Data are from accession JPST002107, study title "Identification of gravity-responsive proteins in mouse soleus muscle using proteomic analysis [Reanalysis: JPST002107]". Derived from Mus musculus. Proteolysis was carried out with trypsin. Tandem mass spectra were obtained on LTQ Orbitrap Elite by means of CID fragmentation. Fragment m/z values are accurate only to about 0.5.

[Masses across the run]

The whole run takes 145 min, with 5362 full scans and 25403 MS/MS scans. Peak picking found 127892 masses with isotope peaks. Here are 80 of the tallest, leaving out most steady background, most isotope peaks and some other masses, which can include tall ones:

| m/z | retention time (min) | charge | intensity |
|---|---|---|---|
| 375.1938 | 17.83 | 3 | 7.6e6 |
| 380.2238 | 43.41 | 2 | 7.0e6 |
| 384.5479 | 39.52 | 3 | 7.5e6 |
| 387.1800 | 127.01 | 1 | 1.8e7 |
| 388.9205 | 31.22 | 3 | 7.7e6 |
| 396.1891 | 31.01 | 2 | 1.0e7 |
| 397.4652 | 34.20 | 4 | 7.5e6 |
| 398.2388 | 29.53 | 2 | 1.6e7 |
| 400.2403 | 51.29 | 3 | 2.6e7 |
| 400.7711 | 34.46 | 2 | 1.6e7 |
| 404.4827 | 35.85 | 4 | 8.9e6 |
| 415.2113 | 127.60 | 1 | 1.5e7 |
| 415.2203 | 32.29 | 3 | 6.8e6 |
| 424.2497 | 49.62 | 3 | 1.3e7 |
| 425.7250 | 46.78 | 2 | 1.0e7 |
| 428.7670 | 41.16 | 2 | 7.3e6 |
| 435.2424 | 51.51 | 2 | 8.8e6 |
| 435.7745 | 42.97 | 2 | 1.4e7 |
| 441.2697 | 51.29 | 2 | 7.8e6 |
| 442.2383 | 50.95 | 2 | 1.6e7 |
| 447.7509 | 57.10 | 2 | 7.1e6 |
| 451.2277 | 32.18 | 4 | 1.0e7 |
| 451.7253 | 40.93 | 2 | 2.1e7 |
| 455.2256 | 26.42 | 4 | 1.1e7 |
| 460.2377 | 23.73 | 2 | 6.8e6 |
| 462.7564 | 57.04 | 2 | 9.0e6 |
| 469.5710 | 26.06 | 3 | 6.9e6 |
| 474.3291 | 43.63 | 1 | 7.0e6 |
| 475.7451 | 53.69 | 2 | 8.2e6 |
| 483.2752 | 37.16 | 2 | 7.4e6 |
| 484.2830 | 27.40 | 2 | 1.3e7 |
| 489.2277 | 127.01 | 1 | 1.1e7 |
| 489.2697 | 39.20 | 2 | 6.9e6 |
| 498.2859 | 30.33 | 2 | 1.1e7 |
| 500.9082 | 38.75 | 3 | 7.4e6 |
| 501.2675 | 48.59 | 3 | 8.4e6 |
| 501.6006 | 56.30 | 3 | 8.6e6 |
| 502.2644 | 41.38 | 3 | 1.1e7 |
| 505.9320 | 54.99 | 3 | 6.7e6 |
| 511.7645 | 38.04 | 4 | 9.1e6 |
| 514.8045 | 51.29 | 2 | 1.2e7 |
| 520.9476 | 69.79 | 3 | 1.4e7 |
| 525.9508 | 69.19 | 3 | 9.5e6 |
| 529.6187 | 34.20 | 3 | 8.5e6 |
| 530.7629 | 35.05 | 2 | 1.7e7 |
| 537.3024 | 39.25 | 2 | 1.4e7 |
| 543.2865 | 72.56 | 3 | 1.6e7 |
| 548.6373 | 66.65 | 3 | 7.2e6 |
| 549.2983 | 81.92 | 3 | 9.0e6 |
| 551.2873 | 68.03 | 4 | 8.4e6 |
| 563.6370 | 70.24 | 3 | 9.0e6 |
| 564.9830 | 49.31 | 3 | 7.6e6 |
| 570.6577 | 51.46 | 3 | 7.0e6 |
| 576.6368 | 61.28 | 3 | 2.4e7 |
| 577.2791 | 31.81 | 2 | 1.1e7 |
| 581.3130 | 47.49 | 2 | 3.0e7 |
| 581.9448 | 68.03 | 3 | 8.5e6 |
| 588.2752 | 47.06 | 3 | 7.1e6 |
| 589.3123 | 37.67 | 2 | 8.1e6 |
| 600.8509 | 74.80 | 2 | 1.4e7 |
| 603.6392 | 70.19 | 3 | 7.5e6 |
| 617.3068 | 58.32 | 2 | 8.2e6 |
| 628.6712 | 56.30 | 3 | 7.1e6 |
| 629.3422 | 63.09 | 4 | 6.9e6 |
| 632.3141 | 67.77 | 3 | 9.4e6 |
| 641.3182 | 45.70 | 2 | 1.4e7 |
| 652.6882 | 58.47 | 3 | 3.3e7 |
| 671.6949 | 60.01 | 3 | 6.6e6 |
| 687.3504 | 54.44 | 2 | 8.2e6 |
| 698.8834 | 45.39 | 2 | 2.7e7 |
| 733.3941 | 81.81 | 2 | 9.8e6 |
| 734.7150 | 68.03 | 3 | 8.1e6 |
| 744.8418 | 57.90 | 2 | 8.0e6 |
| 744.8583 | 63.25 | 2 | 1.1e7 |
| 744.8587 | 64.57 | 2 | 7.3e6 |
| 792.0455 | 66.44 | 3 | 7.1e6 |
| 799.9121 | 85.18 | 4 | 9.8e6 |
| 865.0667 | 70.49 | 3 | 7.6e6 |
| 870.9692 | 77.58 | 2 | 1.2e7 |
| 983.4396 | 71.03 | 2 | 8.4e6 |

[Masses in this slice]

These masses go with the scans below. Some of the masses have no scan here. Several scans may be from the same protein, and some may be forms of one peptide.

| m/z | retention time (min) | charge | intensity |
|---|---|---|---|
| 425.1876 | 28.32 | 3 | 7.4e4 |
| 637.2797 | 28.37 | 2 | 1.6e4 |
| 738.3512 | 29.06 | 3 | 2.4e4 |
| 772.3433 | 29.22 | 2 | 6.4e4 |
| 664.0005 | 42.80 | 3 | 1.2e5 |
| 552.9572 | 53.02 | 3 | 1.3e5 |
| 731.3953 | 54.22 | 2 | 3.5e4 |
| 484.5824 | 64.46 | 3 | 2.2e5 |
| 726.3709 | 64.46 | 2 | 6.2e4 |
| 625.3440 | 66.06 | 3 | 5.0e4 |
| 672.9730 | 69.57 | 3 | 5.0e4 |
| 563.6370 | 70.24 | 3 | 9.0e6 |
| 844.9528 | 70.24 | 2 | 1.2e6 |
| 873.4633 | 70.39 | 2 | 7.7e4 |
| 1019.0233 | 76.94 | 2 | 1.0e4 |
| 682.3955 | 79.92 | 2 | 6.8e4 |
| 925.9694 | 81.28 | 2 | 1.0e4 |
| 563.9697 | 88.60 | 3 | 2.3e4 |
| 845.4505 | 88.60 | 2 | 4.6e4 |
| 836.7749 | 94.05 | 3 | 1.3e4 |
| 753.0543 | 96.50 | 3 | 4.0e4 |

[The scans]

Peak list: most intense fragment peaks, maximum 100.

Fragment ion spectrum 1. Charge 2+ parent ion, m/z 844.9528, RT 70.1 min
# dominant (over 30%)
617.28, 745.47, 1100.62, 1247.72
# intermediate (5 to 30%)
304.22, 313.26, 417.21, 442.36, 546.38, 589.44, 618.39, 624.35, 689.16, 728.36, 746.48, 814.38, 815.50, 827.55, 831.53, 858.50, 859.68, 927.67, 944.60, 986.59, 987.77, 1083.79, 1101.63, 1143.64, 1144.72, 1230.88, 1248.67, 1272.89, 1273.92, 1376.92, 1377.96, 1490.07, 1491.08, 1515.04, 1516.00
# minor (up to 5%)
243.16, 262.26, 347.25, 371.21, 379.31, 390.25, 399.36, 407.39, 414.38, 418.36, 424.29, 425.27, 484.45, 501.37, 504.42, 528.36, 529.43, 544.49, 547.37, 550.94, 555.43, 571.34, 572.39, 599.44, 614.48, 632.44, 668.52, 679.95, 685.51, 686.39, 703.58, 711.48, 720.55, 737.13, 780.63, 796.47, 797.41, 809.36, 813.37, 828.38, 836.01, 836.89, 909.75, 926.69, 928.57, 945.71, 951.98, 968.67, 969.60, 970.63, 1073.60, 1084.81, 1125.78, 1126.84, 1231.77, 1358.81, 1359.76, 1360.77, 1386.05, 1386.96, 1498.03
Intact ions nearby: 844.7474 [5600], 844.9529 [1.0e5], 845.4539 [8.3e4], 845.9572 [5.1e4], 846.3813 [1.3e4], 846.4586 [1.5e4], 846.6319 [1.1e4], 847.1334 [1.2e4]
Match: AQLEFNQIKAEIER
Probability correct: 0.99
Protein: Myosin-7 (Myh7, Q91Z83) (or a close relative)
Ions assigned:
304.22  y_2
417.21  y_3
546.38  y_4
617.28  y_5
745.47  y_6
858.50  y_7
986.59  y_8
1100.62  y_9
550.94  y_9²⁺
1247.72  y_10
624.35  y_10²⁺
1376.92  y_11
689.16  y_11²⁺
313.26  b_3
442.36  b_4
589.44  b_5
831.53  b_7
944.60  b_8
1143.64  b_10
1272.89  b_11
399.36  y_3-H2O
528.36  y_4-H2O
599.44  y_5-H2O
728.36  y_6-NH3
968.67  y_8-H2O
969.60  y_8-NH3
1358.81  y_11-H2O
1359.76  y_11-NH3
424.29  b_4-H2O
425.27  b_4-NH3
571.34  b_5-H2O
686.39  b_6-NH3
813.37  b_7-H2O
814.38  b_7-NH3
418.36  y_3 iso1
547.37  y_4 iso1
618.39  y_5 iso1
746.48  y_6 iso1
815.50  b_7-NH3 iso1
859.68  y_7 iso1
945.71  b_8 iso1
970.63  y_8-NH3 iso1
987.77  y_8 iso1
1101.63  y_9 iso1
1144.72  b_10 iso1
1248.67  y_10 iso1
1273.92  b_11 iso1
1377.96  y_11 iso1

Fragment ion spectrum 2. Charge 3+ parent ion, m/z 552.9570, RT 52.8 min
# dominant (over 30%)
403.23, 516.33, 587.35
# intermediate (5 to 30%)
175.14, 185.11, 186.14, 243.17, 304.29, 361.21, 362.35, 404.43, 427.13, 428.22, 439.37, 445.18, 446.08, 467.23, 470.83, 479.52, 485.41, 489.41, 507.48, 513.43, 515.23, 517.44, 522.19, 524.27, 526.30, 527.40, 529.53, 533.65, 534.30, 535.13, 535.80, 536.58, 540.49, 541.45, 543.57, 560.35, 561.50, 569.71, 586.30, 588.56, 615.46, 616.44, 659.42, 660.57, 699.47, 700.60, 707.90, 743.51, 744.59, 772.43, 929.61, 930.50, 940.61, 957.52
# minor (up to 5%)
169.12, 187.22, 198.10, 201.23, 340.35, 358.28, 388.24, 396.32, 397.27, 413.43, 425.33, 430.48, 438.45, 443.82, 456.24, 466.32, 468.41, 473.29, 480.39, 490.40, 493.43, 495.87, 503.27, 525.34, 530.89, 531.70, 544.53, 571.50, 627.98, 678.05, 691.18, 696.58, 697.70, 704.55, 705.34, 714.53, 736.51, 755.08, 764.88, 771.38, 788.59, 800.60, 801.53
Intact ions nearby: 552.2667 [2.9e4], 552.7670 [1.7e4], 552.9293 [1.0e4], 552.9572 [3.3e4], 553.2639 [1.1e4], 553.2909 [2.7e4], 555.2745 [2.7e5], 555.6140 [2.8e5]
Match: [Carbamidomethyl]-ANDDLKENIAIVER
Probability correct: 0.80
Runners-up: anything else, probability 0.20
Protein: Myosin-7 (Myh7, Q91Z83) (or a close relative), if the peptide is right
Ions assigned:
175.14  y_1
304.29  y_2
403.23  y_3
516.33  y_4
587.35  y_5
707.90  y_12²⁺
764.88  y_13²⁺
243.17  b_2
586.30  b_5
957.52  b_8
535.80  b_9²⁺
517.44  y_4 iso1

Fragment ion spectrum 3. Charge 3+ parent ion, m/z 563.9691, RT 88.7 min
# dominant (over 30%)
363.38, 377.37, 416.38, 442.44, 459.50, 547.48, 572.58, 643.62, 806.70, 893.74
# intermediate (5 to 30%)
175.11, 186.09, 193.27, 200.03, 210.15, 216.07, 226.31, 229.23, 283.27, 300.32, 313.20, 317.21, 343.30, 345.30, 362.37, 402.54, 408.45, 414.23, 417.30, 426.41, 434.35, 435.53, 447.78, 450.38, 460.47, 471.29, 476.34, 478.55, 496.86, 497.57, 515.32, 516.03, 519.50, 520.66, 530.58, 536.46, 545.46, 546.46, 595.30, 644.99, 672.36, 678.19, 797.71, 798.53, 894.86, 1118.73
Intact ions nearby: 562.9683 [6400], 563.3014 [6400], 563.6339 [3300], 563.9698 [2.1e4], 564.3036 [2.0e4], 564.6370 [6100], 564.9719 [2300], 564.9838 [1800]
Match: [Carbamyl]-GQNVQQVSYAIGALAK
Probability correct: 0.85
Runners-up: anything else, probability 0.15
Protein: Myosin-7 (Myh7, Q91Z83)
Ions assigned:
402.54  y_4
459.50  y_5
572.58  y_6
643.62  y_7
806.70  y_8
893.74  y_9
496.86  y_10²⁺
229.23  b_2
343.30  b_3
442.44  b_4
797.71  b_7
1118.73  b_10
644.99  b_12²⁺
460.47  y_5 iso1
894.86  y_9 iso1

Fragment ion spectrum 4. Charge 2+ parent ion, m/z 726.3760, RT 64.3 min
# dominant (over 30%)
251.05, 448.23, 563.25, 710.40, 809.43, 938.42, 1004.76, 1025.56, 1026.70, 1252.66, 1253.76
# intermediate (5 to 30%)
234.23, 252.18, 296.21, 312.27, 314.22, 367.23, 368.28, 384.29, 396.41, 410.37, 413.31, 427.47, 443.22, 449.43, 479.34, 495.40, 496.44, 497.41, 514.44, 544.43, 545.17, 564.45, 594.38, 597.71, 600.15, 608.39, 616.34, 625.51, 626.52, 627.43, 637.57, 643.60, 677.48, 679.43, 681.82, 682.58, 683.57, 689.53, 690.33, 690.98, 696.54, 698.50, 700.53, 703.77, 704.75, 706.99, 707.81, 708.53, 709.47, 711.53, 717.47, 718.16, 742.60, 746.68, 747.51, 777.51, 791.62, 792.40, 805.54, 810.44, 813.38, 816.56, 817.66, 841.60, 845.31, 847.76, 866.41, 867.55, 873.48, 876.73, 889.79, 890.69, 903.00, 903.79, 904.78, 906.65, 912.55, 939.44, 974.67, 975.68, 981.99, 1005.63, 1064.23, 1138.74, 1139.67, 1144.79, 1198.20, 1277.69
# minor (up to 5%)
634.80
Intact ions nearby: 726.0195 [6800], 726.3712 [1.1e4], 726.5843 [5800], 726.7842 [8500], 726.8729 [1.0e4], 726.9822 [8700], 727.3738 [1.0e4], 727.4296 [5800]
Match: AKNLSEVFDC[Carbamidomethyl]IR
Probability correct: 0.90
Protein: Kelch-like protein 41 (Klhl41, A2AUC9)
Ions assigned:
448.23  y_3
563.25  y_4
710.40  y_5
809.43  y_6
938.42  y_7
1025.56  y_8
1138.74  y_9
1252.66  y_10
690.98  y_11²⁺
314.22  b_3
427.47  b_4
514.44  b_5
643.60  b_6
742.60  b_7
1004.76  b_9
1277.69  b_11
296.21  b_3-H2O
410.37  b_4-NH3
625.51  b_6-H2O
717.47  precursor-H2O²⁺
449.43  y_3 iso1
564.45  y_4 iso1
711.53  y_5 iso1
810.44  y_6 iso1
939.44  y_7 iso1
1005.63  b_9 iso1
1026.70  y_8 iso1
1139.67  y_9 iso1
1253.76  y_10 iso1

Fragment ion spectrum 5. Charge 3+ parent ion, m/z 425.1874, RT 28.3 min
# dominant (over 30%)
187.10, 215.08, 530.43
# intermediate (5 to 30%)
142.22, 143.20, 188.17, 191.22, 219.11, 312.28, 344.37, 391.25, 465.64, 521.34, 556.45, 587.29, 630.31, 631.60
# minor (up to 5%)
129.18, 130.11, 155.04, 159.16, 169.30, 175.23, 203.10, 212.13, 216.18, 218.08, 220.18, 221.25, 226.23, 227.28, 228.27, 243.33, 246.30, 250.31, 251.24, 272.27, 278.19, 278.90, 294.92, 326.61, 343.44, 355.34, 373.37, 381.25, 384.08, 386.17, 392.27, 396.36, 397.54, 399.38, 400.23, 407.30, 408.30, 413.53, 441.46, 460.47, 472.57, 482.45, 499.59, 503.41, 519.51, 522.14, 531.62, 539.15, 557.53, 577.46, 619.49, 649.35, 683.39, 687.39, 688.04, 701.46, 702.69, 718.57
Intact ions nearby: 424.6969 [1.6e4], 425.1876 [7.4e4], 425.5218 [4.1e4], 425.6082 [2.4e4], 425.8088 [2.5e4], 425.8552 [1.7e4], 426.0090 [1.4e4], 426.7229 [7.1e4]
Match: TLEDQMN[Deamidated]EHR
Probability correct: 0.98
Protein: Myosin-7 (Myh7, Q91Z83)
Ions assigned:
175.23  y_1
312.28  y_2
556.45  y_4
687.39  y_5
530.43  y_8²⁺
215.08  b_2
587.29  b_5
521.34  y_8-H2O²⁺
187.10  a_2
557.53  y_4 iso1

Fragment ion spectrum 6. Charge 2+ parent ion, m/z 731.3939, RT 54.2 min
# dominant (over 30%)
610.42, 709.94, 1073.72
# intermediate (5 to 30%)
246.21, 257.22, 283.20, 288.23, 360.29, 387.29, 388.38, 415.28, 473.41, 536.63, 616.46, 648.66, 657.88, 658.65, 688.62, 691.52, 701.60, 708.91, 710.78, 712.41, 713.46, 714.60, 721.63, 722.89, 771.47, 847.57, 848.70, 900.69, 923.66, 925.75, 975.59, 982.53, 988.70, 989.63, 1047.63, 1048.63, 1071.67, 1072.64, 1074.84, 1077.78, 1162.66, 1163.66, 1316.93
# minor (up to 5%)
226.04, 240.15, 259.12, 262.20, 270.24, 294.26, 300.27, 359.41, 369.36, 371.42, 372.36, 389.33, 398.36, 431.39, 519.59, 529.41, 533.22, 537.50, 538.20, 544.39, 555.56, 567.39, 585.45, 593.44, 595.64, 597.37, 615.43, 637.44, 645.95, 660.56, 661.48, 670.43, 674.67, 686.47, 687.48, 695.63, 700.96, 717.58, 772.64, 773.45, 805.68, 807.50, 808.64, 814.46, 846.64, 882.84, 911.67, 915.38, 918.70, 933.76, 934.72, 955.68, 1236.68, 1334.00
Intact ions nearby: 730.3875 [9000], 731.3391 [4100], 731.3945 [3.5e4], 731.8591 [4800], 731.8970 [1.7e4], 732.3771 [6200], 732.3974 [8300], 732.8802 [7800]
Match: K[Carbamyl]KDFELNALNAR
Probability correct: 0.65
Runners-up: [Carbamyl]-KKDFELNALNAR, probability 0.20; KK[Carbamyl]DFELNALNAR, probability 0.05
These differ only in where the modification sits.
Protein: Myosin-7 (Myh7, Q91Z83)
Ions assigned (first sequence):
246.21  y_2
360.29  y_3
473.41  y_4
771.47  y_7
1047.63  y_9
1162.66  y_10
300.27  b_2
415.28  b_3
691.52  b_5
918.70  b_7
989.63  b_8
283.20  b_2-NH3
398.36  b_3-NH3
387.29  a_3
900.69  y_8 or b_7-H2O
772.64  y_7 iso1
1048.63  y_9 iso1
1163.66  y_10 iso1

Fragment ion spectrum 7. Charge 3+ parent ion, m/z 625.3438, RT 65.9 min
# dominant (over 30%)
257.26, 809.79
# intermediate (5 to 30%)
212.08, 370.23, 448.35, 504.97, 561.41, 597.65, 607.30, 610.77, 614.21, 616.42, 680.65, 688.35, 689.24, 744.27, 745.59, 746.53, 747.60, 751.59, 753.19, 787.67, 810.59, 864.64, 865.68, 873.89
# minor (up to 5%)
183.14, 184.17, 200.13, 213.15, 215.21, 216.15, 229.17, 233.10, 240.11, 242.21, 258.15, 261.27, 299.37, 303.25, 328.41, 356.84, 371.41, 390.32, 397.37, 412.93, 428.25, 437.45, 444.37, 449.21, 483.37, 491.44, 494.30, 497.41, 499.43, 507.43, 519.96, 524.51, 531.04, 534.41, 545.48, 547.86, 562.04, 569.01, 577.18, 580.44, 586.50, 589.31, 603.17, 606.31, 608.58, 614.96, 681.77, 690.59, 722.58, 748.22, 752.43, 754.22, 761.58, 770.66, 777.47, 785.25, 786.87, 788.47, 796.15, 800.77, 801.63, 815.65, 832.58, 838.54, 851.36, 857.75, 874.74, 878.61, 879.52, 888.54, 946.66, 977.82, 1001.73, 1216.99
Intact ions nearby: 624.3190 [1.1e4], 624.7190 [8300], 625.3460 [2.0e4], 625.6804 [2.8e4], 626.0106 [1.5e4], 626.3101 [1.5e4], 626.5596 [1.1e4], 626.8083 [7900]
Match: [Carbamidomethyl]-AQLEFNQIKAEIERK
Probability correct: 0.70
Runners-up: anything else, probability 0.30
Protein: Myosin-7 (Myh7, Q91Z83) (or a close relative), if the peptide is right
Ions assigned:
303.25  y_2
545.48  y_4
745.59  y_6
437.45  y_7²⁺
688.35  y_11²⁺
753.19  y_12²⁺
809.79  y_13²⁺
257.26  b_2
370.23  b_3
499.43  b_4
888.54  b_7
864.64  b_14²⁺ or y_14-H2O²⁺

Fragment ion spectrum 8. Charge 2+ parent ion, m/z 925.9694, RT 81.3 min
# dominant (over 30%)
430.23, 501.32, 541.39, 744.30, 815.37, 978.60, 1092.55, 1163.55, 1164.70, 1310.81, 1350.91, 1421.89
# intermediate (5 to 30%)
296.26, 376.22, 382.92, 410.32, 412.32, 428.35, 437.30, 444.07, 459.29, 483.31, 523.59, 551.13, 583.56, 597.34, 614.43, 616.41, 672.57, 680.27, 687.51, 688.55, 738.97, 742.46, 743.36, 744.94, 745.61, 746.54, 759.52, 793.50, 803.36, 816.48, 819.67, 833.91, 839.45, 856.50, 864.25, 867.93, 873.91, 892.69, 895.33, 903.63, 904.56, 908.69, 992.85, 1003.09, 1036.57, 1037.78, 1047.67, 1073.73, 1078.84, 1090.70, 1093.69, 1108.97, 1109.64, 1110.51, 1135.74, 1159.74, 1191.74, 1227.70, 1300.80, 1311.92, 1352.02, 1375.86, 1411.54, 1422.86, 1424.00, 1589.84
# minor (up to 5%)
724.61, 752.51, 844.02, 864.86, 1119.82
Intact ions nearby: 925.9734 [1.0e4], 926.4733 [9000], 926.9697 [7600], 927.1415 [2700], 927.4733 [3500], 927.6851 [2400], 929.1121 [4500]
Match: LLSNLFANYAGADAPADK
Probability correct: 0.99
Protein: Myosin-7 (Myh7, Q91Z83)
Ions assigned:
430.23  y_4
501.32  y_5
616.41  y_6
687.51  y_7
744.30  y_8
815.37  y_9
978.60  y_10
1092.55  y_11
1163.55  y_12
1310.81  y_13
428.35  b_4
541.39  b_5
688.55  b_6
759.52  b_7
1036.57  b_9
1350.91  b_13
1421.89  b_14
1589.84  b_16
412.32  y_4-H2O
483.31  y_5-H2O
296.26  b_3-H2O
410.32  b_4-H2O
742.46  b_7-NH3
856.50  b_8-NH3
1090.70  b_10-NH3
816.48  y_9 iso1
1093.69  y_11 iso1
1311.92  y_13 iso1
1352.02  b_13 iso1
1422.86  b_14 iso1

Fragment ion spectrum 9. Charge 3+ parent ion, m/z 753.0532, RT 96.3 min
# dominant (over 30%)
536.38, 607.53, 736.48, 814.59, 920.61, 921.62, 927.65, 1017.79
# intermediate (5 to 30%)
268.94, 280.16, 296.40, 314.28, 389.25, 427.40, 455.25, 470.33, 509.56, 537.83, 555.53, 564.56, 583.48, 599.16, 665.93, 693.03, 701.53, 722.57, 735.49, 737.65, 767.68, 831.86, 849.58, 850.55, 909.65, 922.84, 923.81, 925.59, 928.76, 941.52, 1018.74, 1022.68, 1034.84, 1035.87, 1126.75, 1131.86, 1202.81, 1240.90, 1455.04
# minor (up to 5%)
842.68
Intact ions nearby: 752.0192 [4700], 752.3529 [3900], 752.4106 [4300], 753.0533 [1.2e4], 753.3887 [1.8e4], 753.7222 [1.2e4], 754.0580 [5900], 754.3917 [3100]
Match: [Carbamidomethyl]-GTLEDQIIQANPALEAFGNAK
Probability correct: 0.70
Runners-up: GTLED[Carbamidomethyl]QIIQANPALEAFGNAK, probability 0.15; GTLE[Carbamidomethyl]DQIIQANPALEAFGNAK, probability 0.05
These differ only in where the modification sits.
Protein: Myosin-7 (Myh7, Q91Z83) (or a close relative)
Ions assigned (first sequence):
389.25  y_4
536.38  y_5
268.94  y_5²⁺
607.53  y_6
736.48  y_7
849.58  y_8
920.61  y_9
1017.79  y_10
509.56  y_10²⁺
1131.86  y_11
1202.81  y_12
665.93  y_13²⁺
722.57  y_14²⁺
701.53  b_6
814.59  b_7
927.65  b_8
1126.75  b_10
1240.90  b_11
314.28  y_3-H2O
909.65  b_8-H2O
737.65  y_7 iso1
850.55  y_8 iso1
1018.74  y_10 iso1

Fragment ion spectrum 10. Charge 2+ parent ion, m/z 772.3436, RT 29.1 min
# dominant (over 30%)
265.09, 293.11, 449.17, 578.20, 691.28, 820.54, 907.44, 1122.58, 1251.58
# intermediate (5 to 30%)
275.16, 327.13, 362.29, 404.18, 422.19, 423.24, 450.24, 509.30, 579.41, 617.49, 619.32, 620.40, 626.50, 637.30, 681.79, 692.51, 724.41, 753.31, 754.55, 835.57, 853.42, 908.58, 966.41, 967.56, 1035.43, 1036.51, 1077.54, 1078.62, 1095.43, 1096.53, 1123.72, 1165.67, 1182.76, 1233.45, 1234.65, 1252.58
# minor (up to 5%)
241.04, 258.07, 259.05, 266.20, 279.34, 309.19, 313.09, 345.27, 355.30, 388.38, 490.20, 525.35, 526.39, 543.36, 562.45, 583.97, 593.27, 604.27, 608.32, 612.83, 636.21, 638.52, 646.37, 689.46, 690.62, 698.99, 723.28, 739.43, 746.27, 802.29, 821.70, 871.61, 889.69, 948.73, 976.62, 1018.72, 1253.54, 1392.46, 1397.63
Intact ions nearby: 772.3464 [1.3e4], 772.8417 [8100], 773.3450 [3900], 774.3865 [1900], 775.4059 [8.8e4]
Match: YEESQSELESSQK
Probability correct: 0.99
Protein: Myosin-7 (Myh7, Q91Z83) (or a close relative)
Ions assigned:
362.29  y_3
449.17  y_4
578.20  y_5
691.28  y_6
820.54  y_7
907.44  y_8
1035.43  y_9
1122.58  y_10
1251.58  y_11
626.50  y_11²⁺
293.11  b_2
422.19  b_3
509.30  b_4
637.30  b_5
724.41  b_6
853.42  b_7
966.41  b_8
1095.43  b_9
1397.63  b_12
258.07  y_2-NH3
345.27  y_3-NH3
1233.45  y_11-H2O
617.49  y_11-H2O²⁺
404.18  b_3-H2O
619.32  b_5-H2O
1077.54  b_9-H2O
265.09  a_2
423.24  b_3 iso1
450.24  y_4 iso1
821.70  y_7 iso1
908.58  y_8 iso1
1036.51  y_9 iso1
1078.62  b_9-H2O iso1
1096.53  b_9 iso1
1123.72  y_10 iso1

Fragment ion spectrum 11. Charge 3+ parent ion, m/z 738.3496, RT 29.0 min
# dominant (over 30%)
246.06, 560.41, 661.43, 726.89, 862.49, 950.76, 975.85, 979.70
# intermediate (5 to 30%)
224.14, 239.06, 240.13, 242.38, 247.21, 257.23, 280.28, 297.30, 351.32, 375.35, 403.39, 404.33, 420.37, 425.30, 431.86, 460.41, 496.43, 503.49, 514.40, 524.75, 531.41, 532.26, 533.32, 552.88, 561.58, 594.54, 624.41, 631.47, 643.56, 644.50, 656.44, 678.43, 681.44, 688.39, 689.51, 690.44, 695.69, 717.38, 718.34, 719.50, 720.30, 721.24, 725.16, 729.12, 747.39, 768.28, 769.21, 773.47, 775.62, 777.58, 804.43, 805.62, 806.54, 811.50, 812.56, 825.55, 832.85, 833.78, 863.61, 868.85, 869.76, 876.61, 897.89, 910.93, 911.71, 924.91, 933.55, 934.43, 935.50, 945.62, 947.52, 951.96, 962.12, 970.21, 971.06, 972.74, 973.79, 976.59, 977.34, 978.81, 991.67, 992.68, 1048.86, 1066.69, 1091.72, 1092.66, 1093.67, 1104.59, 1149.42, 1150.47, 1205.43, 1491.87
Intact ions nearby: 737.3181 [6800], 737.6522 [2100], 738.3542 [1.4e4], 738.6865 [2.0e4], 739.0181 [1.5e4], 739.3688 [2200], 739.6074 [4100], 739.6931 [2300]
Match: QKYEESQSELESSQK[Carbamidomethyl]EAR
Probability correct: 0.70
Runners-up: anything else, probability 0.30
Protein: Myosin-7 (Myh7, Q91Z83) (or a close relative), if the peptide is right
Ions assigned:
246.06  y_2
375.35  y_3
560.41  y_4
688.39  y_5
775.62  y_6
862.49  y_7
431.86  y_7²⁺
991.67  y_8
496.43  y_8²⁺
1104.59  y_9
552.88  y_9²⁺
725.16  y_12²⁺
768.28  y_13²⁺
832.85  y_14²⁺
897.89  y_15²⁺
257.23  b_2
420.37  b_3
678.43  b_5
720.30  b_12²⁺
531.41  b_4-H2O
532.26  b_4-NH3
747.39  b_6-H2O
975.85  b_16-H2O²⁺
533.32  b_4-NH3 iso1
561.58  y_4 iso1
863.61  y_7 iso1

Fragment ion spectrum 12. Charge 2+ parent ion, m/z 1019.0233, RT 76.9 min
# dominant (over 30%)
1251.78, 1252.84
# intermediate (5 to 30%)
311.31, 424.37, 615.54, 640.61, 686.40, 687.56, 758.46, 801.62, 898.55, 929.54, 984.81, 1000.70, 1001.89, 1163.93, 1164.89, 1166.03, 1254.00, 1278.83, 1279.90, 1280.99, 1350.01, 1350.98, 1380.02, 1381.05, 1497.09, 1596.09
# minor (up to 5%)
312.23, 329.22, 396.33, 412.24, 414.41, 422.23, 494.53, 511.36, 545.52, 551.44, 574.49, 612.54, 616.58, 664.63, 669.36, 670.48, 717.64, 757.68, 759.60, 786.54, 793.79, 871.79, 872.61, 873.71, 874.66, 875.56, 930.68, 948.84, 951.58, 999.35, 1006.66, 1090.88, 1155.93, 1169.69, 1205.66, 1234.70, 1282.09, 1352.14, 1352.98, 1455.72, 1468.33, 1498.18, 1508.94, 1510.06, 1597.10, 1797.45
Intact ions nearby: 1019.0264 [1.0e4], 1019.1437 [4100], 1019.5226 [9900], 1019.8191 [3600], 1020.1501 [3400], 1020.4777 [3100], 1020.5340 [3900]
Compared with scan 8, the neutral mass is about 186.11 Da heavier. Shifted by that mass: that scan's b_6 to 874.66 (b_8 here), y_11 to 1278.83 (y_13 here), y_12 to 1350.01 (y_14 here), y_13 to 1497.09 (y_15 here).
Match: LLSNLFAN[Deamidated]YAGADAPADKGK
Probability correct: 0.95
Protein: Myosin-7 (Myh7, Q91Z83)
Ions assigned:
615.54  y_6
686.40  y_7
801.62  y_8
872.61  y_9
929.54  y_10
1000.70  y_11
1163.93  y_12
1278.83  y_13
1350.01  y_14
1497.09  y_15
874.66  b_8
670.48  b_6-H2O
1090.88  b_10-H2O
616.58  y_6 iso1
875.56  b_8 iso1
930.68  y_10 iso1
1164.89  y_12 iso1
1279.90  y_13 iso1
1350.98  y_14 iso1
1498.18  y_15 iso1

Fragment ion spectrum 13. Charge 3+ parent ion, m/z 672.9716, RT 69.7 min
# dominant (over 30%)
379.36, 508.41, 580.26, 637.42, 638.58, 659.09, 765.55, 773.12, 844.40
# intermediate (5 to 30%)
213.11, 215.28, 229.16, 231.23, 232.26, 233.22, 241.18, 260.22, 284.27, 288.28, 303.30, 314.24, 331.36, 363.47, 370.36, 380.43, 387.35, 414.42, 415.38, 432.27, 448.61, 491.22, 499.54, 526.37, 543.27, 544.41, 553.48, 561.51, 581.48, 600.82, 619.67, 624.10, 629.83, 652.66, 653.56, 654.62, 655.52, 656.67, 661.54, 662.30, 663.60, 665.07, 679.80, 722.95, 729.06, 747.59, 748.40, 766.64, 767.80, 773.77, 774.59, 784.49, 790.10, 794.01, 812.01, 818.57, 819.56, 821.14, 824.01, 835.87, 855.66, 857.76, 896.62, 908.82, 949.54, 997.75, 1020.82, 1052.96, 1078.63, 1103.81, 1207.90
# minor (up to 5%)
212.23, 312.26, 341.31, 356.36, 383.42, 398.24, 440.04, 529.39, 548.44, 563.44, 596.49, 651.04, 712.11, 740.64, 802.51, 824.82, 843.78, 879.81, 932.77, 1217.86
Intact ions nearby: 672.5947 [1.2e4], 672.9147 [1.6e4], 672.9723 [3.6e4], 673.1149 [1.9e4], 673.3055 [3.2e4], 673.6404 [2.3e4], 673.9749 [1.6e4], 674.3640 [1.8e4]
Match: [Carbamyl]-SAETEKEMATMKEEFGR
Probability correct: 0.80
Runners-up: anything else, probability 0.20
Protein: Myosin-7 (Myh7, Q91Z83), if the peptide is right
Ions assigned:
232.26  y_2
379.36  y_3
508.41  y_4
637.42  y_5
765.55  y_6
896.62  y_7
997.75  y_8
499.54  y_8²⁺
665.07  y_11²⁺
729.06  y_12²⁺
908.82  y_15²⁺
629.83  y_16³⁺
331.36  b_3
432.27  b_4
818.57  b_7
949.54  b_8
215.28  y_2-NH3
543.27  b_5-H2O
303.30  a_3
380.43  y_3 iso1
638.58  y_5 iso1
766.64  y_6 iso1
819.56  b_7 iso1

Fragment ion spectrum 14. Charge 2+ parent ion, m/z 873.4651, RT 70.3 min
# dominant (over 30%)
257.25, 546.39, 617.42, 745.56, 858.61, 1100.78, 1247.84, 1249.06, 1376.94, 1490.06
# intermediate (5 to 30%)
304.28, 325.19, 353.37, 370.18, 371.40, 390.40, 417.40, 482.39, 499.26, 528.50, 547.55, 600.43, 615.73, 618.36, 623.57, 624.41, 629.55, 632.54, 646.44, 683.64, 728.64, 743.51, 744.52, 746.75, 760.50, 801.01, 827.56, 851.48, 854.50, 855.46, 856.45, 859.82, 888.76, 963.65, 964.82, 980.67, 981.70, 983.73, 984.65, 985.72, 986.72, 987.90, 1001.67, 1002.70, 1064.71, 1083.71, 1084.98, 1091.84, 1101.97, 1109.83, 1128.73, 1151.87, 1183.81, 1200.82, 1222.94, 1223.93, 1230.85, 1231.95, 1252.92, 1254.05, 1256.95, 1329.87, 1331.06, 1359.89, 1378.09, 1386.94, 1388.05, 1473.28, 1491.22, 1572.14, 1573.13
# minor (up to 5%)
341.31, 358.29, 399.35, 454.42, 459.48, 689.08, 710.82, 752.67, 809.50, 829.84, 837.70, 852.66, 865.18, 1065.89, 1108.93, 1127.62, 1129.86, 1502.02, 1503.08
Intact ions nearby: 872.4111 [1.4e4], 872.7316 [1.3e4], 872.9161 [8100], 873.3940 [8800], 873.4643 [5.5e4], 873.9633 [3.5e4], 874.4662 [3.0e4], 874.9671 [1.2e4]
Relative to scan 1, the neutral mass is about 57.02 Da heavier. Recurring here: scan 1's y_6, y_7, y_8, y_9, y_10, y_10²⁺, y_11 and y_11²⁺. Shifted by that mass: that scan's b_4 to 499.26, b_5 to 646.44, b_8 to 1001.67, b_10 to 1200.82, b_11 to 1329.87.
Match: [Carbamidomethyl]-AQLEFNQIKAEIER
Probability correct: 0.70
Runners-up: anything else, probability 0.30
Protein: Myosin-7 (Myh7, Q91Z83) (or a close relative), if the peptide is right
Ions assigned:
304.28  y_2
417.40  y_3
546.39  y_4
617.42  y_5
745.56  y_6
858.61  y_7
986.72  y_8
1100.78  y_9
1247.84  y_10
624.41  y_10²⁺
1376.94  y_11
689.08  y_11²⁺
1490.06  y_12
257.25  b_2
499.26  b_4
646.44  b_5
760.50  b_6
1001.67  b_8
1200.82  b_10
1329.87  b_11
399.35  y_3-H2O
528.50  y_4-H2O
600.43  y_5-NH3
1083.71  y_9-NH3
1230.85  y_10-NH3
1359.89  y_11-NH3
353.37  b_3-NH3
482.39  b_4-NH3
629.55  b_5-NH3
743.51  b_6-NH3
983.73  b_8-H2O
984.65  b_8-NH3
1183.81  b_10-NH3
547.55  y_4 iso1
618.36  y_5 iso1
744.52  b_6-NH3 iso1
746.75  y_6 iso1
987.90  y_8 iso1
1002.70  b_8 iso1
1101.97  y_9 iso1
1231.95  y_10-NH3 iso1
1331.06  b_11 iso1
1378.09  y_11 iso1
1491.22  y_12 iso1

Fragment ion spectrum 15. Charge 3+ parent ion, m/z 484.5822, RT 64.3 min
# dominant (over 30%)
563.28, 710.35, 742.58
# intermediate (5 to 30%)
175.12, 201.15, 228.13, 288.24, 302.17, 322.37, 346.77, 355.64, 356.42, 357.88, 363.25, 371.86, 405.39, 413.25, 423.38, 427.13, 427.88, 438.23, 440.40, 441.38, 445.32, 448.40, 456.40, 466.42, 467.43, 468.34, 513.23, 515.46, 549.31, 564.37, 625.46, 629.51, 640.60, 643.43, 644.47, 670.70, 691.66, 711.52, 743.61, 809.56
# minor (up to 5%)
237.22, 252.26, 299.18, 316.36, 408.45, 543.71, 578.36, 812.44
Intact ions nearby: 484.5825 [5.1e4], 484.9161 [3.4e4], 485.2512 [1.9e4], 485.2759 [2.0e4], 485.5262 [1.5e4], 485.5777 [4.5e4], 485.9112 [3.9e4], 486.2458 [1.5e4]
The same neutral mass as scan 4, at another charge and at about the same time. Recurring here: that scan's b_6, b_7, y_3, y_4, y_5 and y_6.
Match: AKNLSEVFDC[Carbamidomethyl]IR
Probability correct: 0.99
Protein: Kelch-like protein 41 (Klhl41, A2AUC9)
Ions assigned:
175.12  y_1
288.24  y_2
448.40  y_3
563.28  y_4
710.35  y_5
355.64  y_5²⁺
809.56  y_6
405.39  y_6²⁺
513.23  y_8²⁺
643.43  b_6
322.37  b_6²⁺
742.58  b_7
371.86  b_7²⁺
445.32  b_8²⁺
564.37  y_4 iso1
644.47  b_6 iso1
711.52  y_5 iso1
743.61  b_7 iso1

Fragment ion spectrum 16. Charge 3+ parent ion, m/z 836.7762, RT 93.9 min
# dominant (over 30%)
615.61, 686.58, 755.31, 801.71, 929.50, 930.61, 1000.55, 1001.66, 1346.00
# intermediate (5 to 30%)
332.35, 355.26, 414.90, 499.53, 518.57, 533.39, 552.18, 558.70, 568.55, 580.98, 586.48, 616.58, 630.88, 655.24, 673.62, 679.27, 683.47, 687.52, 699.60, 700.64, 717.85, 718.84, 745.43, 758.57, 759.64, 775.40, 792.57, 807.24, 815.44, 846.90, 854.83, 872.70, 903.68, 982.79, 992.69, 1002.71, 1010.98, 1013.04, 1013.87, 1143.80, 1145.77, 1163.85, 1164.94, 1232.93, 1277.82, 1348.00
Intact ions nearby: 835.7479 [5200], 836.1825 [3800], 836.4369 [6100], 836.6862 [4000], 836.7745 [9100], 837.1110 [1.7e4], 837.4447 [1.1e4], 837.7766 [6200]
Compared with scan 12, the neutral mass is about 471.27 Da heavier. Shared peaks include scan 12's y_6, y_7, y_8, y_9, y_10, y_11 and y_12. Moved by the same mass: that scan's b_8 to 1346.00 (b_12 here).
Match: [Carbamidomethyl]-SSLKLLSNLFANYAGADAPADKGK
Probability correct: 0.60
Runners-up: SSLK[Carbamidomethyl]LLSNLFANYAGADAPADKGK, probability 0.10; anything else, probability 0.30
These differ only in where the modification sits.
Protein: Myosin-7 (Myh7, Q91Z83), if the peptide is right
Ions assigned (first sequence):
332.35  y_3
518.57  y_5
615.61  y_6
686.58  y_7
801.71  y_8
872.70  y_9
929.50  y_10
1000.55  y_11
1163.85  y_12
1277.82  y_13
499.53  y_15³⁺
586.48  b_5
699.60  b_6
1013.87  b_9
580.98  b_10²⁺
1346.00  b_12
673.62  b_12²⁺
755.31  b_13²⁺
854.83  b_16²⁺
982.79  y_11-H2O
568.55  b_5-H2O
1143.80  b_10-NH3
687.52  y_7 iso1
930.61  y_10 iso1
1001.66  y_11 iso1

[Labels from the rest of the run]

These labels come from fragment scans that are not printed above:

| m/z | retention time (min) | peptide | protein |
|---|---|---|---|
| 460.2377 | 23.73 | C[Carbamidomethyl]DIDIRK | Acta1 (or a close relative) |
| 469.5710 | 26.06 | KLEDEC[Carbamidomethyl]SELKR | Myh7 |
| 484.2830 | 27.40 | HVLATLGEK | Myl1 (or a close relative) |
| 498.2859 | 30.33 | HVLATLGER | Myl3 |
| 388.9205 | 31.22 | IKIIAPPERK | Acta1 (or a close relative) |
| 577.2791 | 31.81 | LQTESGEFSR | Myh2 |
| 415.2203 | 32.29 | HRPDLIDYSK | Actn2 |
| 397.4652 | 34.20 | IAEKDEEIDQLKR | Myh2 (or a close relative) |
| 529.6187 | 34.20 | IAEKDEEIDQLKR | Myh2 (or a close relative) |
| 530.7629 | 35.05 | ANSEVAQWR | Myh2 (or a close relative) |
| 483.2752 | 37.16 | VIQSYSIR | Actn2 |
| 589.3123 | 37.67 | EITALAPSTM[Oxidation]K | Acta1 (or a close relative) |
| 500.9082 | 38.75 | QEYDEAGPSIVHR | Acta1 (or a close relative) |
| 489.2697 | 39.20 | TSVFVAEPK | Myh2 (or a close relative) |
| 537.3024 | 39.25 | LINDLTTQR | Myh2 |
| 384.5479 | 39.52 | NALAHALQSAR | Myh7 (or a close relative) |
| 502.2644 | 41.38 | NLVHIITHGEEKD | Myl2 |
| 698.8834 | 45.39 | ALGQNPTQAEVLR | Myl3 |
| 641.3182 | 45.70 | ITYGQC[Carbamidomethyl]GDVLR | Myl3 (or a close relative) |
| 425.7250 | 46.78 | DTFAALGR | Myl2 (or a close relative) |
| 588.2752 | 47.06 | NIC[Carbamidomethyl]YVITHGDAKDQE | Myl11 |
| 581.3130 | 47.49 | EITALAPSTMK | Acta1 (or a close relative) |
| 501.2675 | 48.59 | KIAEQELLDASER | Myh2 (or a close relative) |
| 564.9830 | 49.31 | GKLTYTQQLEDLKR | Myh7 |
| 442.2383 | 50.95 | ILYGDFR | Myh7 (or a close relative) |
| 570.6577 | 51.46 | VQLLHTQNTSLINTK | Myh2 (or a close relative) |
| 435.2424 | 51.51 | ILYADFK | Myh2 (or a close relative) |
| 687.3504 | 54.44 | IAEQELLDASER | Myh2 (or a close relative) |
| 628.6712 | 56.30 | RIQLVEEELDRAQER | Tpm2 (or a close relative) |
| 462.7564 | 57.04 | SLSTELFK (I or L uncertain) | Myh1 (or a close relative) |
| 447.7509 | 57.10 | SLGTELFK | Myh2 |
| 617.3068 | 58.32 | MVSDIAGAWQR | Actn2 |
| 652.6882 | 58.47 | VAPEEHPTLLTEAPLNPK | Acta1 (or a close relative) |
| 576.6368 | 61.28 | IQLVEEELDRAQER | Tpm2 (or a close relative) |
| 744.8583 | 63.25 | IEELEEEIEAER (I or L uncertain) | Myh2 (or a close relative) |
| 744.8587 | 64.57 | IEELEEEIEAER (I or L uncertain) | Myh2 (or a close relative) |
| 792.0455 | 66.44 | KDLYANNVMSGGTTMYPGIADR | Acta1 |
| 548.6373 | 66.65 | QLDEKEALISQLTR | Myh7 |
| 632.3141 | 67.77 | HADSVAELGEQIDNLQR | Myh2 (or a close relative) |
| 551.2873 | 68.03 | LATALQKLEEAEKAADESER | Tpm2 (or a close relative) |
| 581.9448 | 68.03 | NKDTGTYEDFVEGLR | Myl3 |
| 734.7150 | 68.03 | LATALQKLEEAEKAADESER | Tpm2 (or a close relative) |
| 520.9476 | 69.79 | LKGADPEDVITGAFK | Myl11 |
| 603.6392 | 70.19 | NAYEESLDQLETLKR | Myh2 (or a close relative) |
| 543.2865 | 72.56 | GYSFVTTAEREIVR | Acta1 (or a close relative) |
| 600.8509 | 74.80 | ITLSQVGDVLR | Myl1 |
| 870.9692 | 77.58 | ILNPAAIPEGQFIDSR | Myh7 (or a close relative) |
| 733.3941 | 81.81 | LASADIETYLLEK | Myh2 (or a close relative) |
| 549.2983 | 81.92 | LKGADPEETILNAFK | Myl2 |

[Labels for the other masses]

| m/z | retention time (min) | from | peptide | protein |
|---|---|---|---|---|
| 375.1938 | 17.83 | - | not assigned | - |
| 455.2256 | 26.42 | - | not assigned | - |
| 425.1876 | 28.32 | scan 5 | TLEDQMN[Deamidated]EHR | Myh7 |
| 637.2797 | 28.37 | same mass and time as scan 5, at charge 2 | TLEDQMN[Deamidated]EHR | Myh7 |
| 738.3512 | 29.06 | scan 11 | QKYEESQSELESSQK[Carbamidomethyl]EAR (uncertain) | Myh7 (or a close relative), if the peptide is right |
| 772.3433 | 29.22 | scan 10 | YEESQSELESSQK | Myh7 (or a close relative) |
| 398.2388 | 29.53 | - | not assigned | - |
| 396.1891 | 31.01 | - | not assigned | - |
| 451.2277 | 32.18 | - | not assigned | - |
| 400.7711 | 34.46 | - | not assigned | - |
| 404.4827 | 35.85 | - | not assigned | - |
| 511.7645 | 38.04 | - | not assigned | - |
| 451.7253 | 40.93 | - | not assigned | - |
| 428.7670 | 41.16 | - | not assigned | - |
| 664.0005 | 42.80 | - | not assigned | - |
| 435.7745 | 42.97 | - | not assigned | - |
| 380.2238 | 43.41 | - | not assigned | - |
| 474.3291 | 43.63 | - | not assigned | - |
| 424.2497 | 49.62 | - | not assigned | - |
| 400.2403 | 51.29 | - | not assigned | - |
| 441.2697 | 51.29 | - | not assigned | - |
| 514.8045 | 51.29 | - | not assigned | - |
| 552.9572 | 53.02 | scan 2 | [Carbamidomethyl]-ANDDLKENIAIVER (uncertain) | Myh7 (or a close relative), if the peptide is right |
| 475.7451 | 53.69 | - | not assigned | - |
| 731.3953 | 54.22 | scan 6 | K[Carbamyl]KDFELNALNAR (site uncertain) | Myh7 |
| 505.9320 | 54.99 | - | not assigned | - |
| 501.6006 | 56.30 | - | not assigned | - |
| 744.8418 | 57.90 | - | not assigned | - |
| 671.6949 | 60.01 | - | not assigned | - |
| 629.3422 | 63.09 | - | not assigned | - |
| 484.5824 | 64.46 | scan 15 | AKNLSEVFDC[Carbamidomethyl]IR | Klhl41 |
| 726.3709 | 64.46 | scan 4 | AKNLSEVFDC[Carbamidomethyl]IR | Klhl41 |
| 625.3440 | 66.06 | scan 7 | [Carbamidomethyl]-AQLEFNQIKAEIERK (uncertain) | Myh7 (or a close relative), if the peptide is right |
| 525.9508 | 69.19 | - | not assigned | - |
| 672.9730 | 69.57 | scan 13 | [Carbamyl]-SAETEKEMATMKEEFGR (uncertain) | Myh7, if the peptide is right |
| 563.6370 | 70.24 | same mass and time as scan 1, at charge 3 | AQLEFNQIKAEIER | Myh7 (or a close relative) |
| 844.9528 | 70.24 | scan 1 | AQLEFNQIKAEIER | Myh7 (or a close relative) |
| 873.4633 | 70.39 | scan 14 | [Carbamidomethyl]-AQLEFNQIKAEIER (uncertain) | Myh7 (or a close relative), if the peptide is right |
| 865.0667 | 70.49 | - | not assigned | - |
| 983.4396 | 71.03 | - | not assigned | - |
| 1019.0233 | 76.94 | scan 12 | LLSNLFAN[Deamidated]YAGADAPADKGK | Myh7 |
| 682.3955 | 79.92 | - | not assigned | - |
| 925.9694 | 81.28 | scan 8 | LLSNLFANYAGADAPADK | Myh7 |
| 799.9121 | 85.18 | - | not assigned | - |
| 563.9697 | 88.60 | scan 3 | [Carbamyl]-GQNVQQVSYAIGALAK | Myh7 |
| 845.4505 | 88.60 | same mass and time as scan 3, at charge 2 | [Carbamyl]-GQNVQQVSYAIGALAK | Myh7 |
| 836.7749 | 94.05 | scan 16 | [Carbamidomethyl]-SSLKLLSNLFANYAGADAPADKGK (uncertain) | Myh7, if the peptide is right |
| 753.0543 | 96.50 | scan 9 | [Carbamidomethyl]-GTLEDQIIQANPALEAFGNAK (site uncertain) | Myh7 (or a close relative) |
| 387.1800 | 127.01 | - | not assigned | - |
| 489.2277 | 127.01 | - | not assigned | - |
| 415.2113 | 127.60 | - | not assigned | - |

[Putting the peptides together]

- Scans 1, 3, 5, 6, 8, 9, 10 and 12: 8 peptides of Myosin-7 (Myh7, Q91Z83). These scans cover residues 214-234, 414-429, 616-635, 1082-1093, 1251-1260, 1460-1472 and 1561-1574 of its 1935 residues. 3 of the peptides could also come from a close relative. Scans 2, 7, 11, 13, 14 and 16 may belong here too.